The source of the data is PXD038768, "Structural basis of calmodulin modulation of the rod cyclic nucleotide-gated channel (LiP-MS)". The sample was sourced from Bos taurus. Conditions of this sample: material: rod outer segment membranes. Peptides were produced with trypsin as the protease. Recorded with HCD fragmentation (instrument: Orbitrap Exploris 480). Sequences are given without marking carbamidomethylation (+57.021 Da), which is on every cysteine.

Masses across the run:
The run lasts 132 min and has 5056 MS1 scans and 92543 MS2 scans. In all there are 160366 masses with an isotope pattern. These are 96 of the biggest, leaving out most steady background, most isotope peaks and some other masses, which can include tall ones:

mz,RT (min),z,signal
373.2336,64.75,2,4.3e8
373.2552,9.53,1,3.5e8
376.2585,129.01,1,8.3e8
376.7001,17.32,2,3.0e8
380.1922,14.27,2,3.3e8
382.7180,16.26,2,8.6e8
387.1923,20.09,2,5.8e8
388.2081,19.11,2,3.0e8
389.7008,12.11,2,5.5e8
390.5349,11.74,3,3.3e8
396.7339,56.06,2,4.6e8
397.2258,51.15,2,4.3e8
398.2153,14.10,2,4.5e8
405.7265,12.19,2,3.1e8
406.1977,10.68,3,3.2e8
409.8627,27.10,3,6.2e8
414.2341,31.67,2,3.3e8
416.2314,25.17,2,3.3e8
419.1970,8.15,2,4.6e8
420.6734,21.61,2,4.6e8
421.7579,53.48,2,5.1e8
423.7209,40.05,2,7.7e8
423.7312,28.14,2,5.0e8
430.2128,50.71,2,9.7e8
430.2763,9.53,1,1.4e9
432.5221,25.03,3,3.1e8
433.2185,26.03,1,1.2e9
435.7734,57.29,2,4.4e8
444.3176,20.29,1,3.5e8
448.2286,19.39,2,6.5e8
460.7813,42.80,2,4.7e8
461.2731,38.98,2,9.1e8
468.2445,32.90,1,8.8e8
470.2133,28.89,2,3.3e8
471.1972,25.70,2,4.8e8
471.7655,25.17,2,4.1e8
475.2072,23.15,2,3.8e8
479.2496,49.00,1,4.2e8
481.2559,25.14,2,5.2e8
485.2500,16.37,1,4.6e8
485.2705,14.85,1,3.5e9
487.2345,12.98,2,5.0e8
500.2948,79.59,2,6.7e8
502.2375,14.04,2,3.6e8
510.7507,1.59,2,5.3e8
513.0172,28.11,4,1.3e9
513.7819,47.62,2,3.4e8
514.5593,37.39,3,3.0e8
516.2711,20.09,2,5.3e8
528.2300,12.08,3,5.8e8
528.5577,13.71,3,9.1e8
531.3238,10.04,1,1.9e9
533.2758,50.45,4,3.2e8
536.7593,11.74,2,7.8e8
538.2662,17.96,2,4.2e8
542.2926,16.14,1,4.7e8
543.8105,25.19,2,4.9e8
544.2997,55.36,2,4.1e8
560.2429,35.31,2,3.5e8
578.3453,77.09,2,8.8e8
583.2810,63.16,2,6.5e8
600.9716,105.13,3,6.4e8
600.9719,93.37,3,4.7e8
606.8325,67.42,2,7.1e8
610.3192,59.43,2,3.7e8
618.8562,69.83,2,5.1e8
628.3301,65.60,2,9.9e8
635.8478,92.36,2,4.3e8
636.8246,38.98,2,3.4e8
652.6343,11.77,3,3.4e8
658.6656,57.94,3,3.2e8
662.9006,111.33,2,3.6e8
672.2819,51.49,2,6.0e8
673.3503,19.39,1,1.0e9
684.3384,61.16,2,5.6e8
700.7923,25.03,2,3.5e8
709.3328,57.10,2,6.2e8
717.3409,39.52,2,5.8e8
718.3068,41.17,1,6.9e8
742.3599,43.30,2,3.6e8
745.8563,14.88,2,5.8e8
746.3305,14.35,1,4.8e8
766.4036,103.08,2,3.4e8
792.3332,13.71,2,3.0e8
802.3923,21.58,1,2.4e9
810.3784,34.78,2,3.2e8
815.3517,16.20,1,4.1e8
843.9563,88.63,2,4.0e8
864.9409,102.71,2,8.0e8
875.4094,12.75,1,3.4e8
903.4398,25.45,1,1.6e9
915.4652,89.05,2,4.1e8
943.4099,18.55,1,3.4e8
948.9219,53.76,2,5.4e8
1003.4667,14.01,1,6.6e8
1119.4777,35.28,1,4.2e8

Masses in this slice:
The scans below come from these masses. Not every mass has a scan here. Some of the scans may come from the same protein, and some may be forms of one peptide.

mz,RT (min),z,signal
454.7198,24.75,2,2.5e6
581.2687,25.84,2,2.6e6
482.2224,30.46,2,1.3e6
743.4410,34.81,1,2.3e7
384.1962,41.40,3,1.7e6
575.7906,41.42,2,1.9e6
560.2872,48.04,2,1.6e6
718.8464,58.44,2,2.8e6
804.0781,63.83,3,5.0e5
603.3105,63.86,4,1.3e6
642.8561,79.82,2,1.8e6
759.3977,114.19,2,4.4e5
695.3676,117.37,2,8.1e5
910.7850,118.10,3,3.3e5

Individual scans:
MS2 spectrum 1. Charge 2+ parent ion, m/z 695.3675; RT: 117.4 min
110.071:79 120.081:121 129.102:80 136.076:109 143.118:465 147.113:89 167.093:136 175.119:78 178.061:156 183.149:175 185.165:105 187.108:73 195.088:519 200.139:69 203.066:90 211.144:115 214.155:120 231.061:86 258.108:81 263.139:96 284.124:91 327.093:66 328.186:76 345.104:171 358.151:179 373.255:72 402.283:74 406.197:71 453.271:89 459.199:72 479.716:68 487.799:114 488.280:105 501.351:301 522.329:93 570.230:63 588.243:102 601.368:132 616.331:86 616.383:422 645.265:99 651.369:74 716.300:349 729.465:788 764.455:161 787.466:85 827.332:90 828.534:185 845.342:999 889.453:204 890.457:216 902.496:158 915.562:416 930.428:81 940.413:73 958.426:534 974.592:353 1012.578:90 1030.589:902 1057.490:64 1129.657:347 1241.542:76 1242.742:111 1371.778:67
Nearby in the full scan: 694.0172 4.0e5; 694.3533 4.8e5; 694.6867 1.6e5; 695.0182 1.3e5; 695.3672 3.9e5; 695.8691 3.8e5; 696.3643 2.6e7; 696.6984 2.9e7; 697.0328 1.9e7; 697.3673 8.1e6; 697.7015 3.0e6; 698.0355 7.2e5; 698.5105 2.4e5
Peak annotations:
129.102: y1-18
136.076: immonium Y
147.113: y1
203.066: a2
231.061: b2
327.093: b4-18
345.104: b4
487.799: y8^2
522.329: y4
651.369: y5
764.455: y6
974.592: y8
Leading candidate: DDGGAPILEYIVK
Estimated confidence: 90%
Runners-up: none close

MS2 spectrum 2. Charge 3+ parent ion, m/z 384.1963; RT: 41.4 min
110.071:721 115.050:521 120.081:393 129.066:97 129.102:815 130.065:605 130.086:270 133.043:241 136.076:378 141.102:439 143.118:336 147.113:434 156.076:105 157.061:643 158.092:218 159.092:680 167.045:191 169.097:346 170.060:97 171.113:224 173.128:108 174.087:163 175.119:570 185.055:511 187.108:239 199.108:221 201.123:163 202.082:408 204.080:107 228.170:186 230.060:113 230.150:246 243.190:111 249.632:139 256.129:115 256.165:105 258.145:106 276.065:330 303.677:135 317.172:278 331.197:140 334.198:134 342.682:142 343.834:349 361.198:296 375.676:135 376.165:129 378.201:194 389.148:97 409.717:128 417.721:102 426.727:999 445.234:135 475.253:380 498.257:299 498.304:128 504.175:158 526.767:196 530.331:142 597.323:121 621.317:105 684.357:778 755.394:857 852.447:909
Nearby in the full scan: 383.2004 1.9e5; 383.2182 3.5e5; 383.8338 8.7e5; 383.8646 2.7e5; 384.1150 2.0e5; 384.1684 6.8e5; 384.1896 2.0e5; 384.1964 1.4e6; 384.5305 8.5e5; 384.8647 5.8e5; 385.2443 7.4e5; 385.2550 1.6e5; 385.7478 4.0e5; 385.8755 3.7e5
Peak annotations:
110.071: immonium H
141.102: internal PA-28
158.092: y1-17
159.092: immonium W
169.097: internal PA
174.087: a2
175.119: y1
185.055: b2-17
187.108: internal SV
202.082: b2
249.632: y3^2
256.129: internal PAS
258.145: internal ASV
317.172: y8^3
342.682: y5^2
361.198: y2
378.201: y6^2
417.721: y7-18^2
426.727: y7^2
475.253: y8^2
498.257: y3
597.323: y4
684.357: y5
755.394: y6
852.447: y7
Leading candidate: SNPPASVHWR
Estimated confidence: 99%
Runners-up: none close

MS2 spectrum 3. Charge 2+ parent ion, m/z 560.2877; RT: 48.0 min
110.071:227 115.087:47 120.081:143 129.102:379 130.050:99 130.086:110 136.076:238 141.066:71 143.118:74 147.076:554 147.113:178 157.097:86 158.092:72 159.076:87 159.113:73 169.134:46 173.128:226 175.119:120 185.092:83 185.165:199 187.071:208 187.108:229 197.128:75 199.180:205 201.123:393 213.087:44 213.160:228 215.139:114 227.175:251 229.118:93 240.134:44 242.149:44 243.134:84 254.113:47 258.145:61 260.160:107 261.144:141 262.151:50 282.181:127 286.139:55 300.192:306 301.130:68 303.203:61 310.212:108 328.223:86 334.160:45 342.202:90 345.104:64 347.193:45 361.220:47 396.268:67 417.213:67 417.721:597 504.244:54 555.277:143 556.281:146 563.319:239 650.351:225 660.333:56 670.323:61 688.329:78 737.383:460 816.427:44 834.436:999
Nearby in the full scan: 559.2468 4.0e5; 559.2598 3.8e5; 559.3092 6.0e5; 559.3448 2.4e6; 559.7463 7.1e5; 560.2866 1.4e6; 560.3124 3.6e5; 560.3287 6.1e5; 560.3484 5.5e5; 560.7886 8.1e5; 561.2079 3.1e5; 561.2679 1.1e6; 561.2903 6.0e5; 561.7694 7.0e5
Peak annotations:
129.102: y1-18
130.086: y1-17
136.076: immonium Y
147.113: y1
159.076: a2
187.071: b2
258.145: a3
286.139: b3
303.203: y3
417.213: internal PYGV
417.721: y8^2
563.319: y5
650.351: y6
737.383: y7
816.427: y8-18
834.436: y8
Leading candidate: ADVPSSPYGVK
Estimated confidence: 99%
Runners-up: none close

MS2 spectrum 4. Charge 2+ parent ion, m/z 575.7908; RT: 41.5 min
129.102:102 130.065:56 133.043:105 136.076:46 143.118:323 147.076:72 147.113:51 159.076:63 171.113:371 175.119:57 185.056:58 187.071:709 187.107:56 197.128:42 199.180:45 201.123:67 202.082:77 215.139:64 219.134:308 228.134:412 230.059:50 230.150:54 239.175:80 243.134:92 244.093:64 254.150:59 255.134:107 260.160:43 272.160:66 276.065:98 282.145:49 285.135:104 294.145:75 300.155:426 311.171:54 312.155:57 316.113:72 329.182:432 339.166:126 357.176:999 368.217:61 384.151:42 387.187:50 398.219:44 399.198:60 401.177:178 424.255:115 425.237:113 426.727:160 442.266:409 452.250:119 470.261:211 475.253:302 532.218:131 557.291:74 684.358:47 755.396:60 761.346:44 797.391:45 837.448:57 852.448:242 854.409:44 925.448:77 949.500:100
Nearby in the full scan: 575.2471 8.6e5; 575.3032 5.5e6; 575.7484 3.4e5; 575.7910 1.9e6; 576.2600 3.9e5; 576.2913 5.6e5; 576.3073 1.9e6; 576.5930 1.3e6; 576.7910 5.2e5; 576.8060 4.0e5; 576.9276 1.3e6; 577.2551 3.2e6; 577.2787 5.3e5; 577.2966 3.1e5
The same neutral mass as scan 2, at another charge and at about the same time. Recurring here: that scan's b2, y1, y5, y6, y7, y7^2 and y8^2.
Peak annotations:
175.119: y1
185.056: b2-17
202.082: b2
426.727: y7^2
475.253: y8^2
684.358: y5
755.396: y6
852.448: y7
949.500: y8
Leading candidate: SNPPASVHWR
Estimated confidence: 90%
Runners-up: none close

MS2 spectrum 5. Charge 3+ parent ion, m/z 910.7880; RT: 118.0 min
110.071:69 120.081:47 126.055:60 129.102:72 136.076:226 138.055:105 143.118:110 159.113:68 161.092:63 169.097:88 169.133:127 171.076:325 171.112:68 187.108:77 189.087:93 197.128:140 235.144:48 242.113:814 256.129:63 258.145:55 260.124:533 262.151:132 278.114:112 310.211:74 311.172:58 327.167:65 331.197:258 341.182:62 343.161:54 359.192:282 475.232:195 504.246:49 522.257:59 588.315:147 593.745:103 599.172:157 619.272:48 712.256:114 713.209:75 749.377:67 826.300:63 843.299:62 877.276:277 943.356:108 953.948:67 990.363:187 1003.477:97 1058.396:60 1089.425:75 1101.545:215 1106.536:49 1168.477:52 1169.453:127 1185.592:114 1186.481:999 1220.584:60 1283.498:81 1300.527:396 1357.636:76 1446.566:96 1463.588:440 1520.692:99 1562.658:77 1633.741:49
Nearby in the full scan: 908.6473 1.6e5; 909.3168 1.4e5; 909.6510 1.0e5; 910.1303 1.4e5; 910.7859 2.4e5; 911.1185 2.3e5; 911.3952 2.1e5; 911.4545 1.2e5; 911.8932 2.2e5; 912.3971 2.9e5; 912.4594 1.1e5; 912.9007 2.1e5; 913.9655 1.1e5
Peak annotations:
110.071: immonium H
136.076: immonium Y
159.113: a2
169.097: b2-18
187.108: b2
256.129: b3-18
262.151: y2
343.161: b4-18
749.377: y7
953.948: y16^2
1003.477: y17^2
1101.545: y19^2
1106.536: y10
1185.592: y21^2
1220.584: y11
1357.636: y12
1520.692: y13
Leading candidate: VSSSPAPVVSWLYHNEEVTAISDSR
Estimated confidence: 90%
Runners-up: none close

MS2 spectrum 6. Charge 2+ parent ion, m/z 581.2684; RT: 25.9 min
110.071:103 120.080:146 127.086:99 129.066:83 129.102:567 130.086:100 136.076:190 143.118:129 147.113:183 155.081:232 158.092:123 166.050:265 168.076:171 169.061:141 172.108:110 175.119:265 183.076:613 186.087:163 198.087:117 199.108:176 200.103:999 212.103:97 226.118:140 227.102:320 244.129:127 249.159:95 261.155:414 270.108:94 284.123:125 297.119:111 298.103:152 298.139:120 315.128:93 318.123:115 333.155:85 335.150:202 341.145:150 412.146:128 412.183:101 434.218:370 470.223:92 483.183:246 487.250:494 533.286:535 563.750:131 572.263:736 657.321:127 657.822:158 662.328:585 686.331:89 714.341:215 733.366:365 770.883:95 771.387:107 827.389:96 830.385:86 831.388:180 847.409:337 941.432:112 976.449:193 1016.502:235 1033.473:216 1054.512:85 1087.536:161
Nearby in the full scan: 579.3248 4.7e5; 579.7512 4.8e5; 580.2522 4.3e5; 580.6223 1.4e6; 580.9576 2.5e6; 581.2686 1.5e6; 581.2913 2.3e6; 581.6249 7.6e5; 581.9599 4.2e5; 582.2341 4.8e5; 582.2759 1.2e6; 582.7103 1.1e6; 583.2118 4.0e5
Peak annotations:
158.092: a2
168.076: b2-18
169.061: b2-17
175.119: y1
186.087: b2
297.119: b3-18
298.103: b3-17
315.128: b3
318.123: y2-17
335.150: y2
412.146: b4-17
434.218: y3
483.183: b5-17
533.286: y4
572.263: p-18^2
662.328: y5
733.366: y6
827.389: b8
830.385: y7-17
847.409: y7
976.449: y8
1033.473: y9
Leading candidate: QGENAEVVCR
Estimated confidence: 99%
Runners-up: none close
Further peaks fit a co-eluting peptide: AQLGGPEAGKSEQPENK (3+), giving y1 147.113, b2 200.103, y2 261.155, y4 487.250, y7 831.388, y9 1016.502, y10 1087.536

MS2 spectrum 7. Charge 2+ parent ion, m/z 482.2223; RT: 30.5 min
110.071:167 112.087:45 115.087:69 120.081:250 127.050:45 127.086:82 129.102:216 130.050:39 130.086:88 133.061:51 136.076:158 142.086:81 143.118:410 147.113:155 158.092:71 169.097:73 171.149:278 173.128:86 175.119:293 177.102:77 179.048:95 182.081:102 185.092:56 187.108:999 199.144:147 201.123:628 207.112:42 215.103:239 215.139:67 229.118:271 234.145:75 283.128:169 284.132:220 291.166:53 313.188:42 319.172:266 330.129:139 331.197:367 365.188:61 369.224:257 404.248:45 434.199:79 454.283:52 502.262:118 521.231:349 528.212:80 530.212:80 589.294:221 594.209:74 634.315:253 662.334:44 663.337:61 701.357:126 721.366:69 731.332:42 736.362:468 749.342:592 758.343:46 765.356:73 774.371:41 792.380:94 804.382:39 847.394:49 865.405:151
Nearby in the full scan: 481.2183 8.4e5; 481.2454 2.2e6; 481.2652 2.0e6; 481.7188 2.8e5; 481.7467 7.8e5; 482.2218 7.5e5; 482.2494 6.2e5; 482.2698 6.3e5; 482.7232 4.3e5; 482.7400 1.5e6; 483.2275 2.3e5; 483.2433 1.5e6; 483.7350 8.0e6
Peak annotations:
112.087: immonium R-17
158.092: y1-17
175.119: y1
187.108: a2
215.103: b2
319.172: y3
330.129: b3
434.199: y4
521.231: y5
634.315: y6
731.332: y7-18
749.342: y7
Leading candidate: DVDLSDSGR
Estimated confidence: 99%
Runners-up: none close

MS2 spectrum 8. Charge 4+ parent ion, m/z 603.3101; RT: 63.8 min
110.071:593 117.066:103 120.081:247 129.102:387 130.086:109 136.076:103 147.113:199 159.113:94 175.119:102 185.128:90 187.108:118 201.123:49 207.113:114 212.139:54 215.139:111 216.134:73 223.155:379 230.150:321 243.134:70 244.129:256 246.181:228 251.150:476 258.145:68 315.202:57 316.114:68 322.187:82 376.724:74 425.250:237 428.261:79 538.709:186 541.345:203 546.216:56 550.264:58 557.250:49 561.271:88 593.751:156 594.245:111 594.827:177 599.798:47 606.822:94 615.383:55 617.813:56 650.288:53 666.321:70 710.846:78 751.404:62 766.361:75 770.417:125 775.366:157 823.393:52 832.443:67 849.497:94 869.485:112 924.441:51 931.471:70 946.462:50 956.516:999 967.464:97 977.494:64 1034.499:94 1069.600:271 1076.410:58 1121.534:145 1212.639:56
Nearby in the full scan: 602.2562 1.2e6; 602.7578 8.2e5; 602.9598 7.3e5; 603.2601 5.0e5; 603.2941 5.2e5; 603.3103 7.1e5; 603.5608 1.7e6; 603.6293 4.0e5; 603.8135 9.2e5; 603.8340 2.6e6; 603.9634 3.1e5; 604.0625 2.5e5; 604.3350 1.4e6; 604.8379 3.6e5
Peak annotations:
110.071: immonium H
120.081: immonium F
129.102: y1-18
130.086: y1-17
136.076: immonium Y
147.113: y1
159.113: a2
187.108: b2
246.181: y2
550.264: b11^2
599.798: b12^2
606.822: y10^2
751.404: y6
931.471: y17^2
967.464: b9-18
1212.639: y10
Leading candidate: VSFSKPDSHGGVPINHYQVDVK
Estimated confidence: 90%
Runners-up: none close

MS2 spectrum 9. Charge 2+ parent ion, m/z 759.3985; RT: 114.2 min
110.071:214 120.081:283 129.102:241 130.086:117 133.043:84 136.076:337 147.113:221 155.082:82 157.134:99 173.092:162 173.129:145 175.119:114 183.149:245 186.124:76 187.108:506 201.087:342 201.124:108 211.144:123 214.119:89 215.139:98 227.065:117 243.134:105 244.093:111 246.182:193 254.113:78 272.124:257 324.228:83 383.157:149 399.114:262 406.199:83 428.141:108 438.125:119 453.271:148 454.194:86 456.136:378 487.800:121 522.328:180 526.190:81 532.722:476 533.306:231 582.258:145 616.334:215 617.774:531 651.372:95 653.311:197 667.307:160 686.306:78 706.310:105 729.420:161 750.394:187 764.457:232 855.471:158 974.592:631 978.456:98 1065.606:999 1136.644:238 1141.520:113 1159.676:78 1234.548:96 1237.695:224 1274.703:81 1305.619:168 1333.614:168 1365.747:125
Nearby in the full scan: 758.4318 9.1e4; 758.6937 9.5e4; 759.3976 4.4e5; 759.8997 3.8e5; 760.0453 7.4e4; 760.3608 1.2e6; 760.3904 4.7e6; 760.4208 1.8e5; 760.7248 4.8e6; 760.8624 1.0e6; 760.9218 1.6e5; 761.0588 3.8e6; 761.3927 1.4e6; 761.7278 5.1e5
Relative to scan 1, this peptide measures about 128.06 Da heavier. Shared peaks include that scan's y1, y4, y5, y6, y8 and y8^2.
Peak annotations:
129.102: y1-18
130.086: y1-17
136.076: immonium Y
147.113: y1
227.065: b2-17
244.093: b2
246.182: y2
324.228: internal PIL
399.114: b4-17
406.199: internal LEY
453.271: internal PILE
456.136: b5-17
487.800: y8^2
522.328: y4
526.190: b6-18
616.334: internal PILEY
651.372: y5
729.420: internal PILEYI
750.394: p-18^2
764.457: y6
974.592: y8
978.456: b10-18
1141.520: b11-18
1159.676: y11
1274.703: y12
Leading candidate: QDDGGAPILEYIVK
Estimated confidence: 99%
Runners-up: none close
Further peaks fit a co-eluting peptide: EAAEAIEAEGATAPLTELLHSR (3+), giving y1 175.119, b2 201.087, b3 272.124, y7 855.471, y9 1065.606, y10 1136.644, y11 1237.695, y13 1365.747

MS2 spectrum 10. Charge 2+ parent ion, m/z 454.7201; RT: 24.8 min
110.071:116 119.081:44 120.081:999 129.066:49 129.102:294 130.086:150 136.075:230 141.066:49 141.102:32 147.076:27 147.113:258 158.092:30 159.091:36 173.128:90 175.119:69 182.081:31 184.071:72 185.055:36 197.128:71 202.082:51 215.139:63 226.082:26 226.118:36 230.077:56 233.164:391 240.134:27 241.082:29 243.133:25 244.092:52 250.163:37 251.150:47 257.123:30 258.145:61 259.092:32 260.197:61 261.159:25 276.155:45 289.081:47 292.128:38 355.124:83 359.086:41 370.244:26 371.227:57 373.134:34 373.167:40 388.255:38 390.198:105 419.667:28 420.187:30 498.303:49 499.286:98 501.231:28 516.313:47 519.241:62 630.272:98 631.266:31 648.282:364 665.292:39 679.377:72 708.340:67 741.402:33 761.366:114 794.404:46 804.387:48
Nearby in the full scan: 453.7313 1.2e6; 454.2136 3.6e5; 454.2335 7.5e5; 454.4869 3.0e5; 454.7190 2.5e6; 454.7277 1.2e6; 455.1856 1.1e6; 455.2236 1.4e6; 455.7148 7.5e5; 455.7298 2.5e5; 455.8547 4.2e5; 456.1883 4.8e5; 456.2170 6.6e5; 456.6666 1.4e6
Peak annotations:
120.081: immonium F
129.102: y1-18
130.086: y1-17
147.113: y1
215.139: internal IE-28
226.082: internal EN-18
233.164: a2
241.082: internal EE-18
243.133: internal IE
244.092: internal EN
258.145: y2-18
259.092: internal EE
261.159: b2
276.155: y2
355.124: internal EEN-18
373.134: internal EEN
373.167: y3-17
390.198: b3
501.231: b4-18
519.241: b4
630.272: y5-18
648.282: y5
761.366: y6
Leading candidate: FIEENEK
Estimated confidence: 99%
Runners-up: none close

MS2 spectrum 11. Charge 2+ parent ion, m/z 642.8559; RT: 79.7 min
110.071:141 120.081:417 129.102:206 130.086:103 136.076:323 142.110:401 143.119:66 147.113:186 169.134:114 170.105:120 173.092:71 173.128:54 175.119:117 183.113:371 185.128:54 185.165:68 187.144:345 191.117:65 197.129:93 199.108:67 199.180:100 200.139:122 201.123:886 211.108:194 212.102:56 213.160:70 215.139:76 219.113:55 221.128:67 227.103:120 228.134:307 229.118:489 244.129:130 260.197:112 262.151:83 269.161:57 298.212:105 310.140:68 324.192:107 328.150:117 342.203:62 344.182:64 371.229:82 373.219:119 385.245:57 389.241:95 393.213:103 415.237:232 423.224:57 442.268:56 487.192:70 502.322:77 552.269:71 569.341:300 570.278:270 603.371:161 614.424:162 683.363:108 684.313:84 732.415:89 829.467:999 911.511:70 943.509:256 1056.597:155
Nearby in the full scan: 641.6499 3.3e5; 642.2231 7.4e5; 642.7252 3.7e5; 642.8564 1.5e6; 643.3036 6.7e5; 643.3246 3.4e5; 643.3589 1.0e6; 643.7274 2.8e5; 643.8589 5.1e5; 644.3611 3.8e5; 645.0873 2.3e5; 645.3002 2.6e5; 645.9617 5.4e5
Peak annotations:
129.102: y1-18
130.086: y1-17
147.113: y1
185.165: internal VL-28
187.144: internal TI-28
197.129: internal TI-18
199.108: internal PE-28
200.139: internal LN-28
201.123: a2
211.108: b2-18
212.102: internal NP
213.160: internal VL
215.139: internal TI
227.103: internal PE
228.134: internal LN
229.118: b2
260.197: y2
310.140: internal PET-18
324.192: b3-18
328.150: internal PET
342.203: b3
344.182: internal ETI
371.229: y3-18
389.241: y3
415.237: y7^2
502.322: y4
570.278: internal PETIE
603.371: y5
683.363: internal PETIEI
732.415: y6
829.467: y7
943.509: y8
1056.597: y9
Leading candidate: EVLNPETIEIK
Estimated confidence: 99%
Runners-up: none close

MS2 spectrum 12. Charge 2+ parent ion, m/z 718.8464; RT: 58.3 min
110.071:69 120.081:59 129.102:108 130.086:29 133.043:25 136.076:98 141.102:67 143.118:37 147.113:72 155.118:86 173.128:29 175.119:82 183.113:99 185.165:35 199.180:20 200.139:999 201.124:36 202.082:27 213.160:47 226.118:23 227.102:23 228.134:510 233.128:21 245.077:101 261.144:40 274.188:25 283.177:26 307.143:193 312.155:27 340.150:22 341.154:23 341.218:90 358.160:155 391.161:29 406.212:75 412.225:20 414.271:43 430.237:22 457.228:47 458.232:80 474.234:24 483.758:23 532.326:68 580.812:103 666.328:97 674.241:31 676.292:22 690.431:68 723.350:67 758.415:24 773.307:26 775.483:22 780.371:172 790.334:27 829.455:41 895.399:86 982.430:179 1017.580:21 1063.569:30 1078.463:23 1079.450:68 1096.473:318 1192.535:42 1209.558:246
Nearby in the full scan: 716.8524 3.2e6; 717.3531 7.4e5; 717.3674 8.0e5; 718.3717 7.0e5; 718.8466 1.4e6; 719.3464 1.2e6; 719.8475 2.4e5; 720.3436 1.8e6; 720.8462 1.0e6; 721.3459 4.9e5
Peak annotations:
129.102: y1-18
130.086: y1-17
133.043: immonium C(cam)
136.076: immonium Y
147.113: y1
200.139: a2
202.082: internal NS
228.134: b2
307.143: y2
341.218: b3
406.212: y3
666.328: y5
723.350: y6
780.371: y7
895.399: y8
982.430: y9
1078.463: y10-18
1079.450: y10-17
1096.473: y10
1192.535: y11-17
1209.558: y11
Leading candidate: NIINSDGGPYVCK
Estimated confidence: 99%
Runners-up: none close

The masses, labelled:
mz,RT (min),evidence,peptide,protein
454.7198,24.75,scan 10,FIEENEK,NCAM2
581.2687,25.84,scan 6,QGENAEVVCR,NCAM2
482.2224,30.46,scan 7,DVDLSDSGR,NCAM2
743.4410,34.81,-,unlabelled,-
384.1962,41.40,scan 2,SNPPASVHWR,NCAM2
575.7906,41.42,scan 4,SNPPASVHWR,NCAM2
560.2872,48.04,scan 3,ADVPSSPYGVK,NCAM2
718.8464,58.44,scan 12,NIINSDGGPYVCK,NCAM2
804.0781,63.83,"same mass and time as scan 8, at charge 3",VSFSKPDSHGGVPINHYQVDVK,NCAM2
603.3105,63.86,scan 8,VSFSKPDSHGGVPINHYQVDVK,NCAM2
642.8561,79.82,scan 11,EVLNPETIEIK,NCAM2
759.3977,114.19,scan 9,QDDGGAPILEYIVK,NCAM2
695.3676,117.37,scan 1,DDGGAPILEYIVK,NCAM2
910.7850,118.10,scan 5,VSSSPAPVVSWLYHNEEVTAISDSR,NCAM2

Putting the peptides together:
- Scans 1, 2, 3, 4, 5, 6, 7, 8, 9, 10, 11 and 12: 11 peptides of Neural cell adhesion molecule 2 (NCAM2, A0A3Q1MA33). These scans cover residues 128-162, 250-256, 270-282, 369-377, 426-435, 493-503, 514-535, 616-629 and 812-822 of its 837 residues.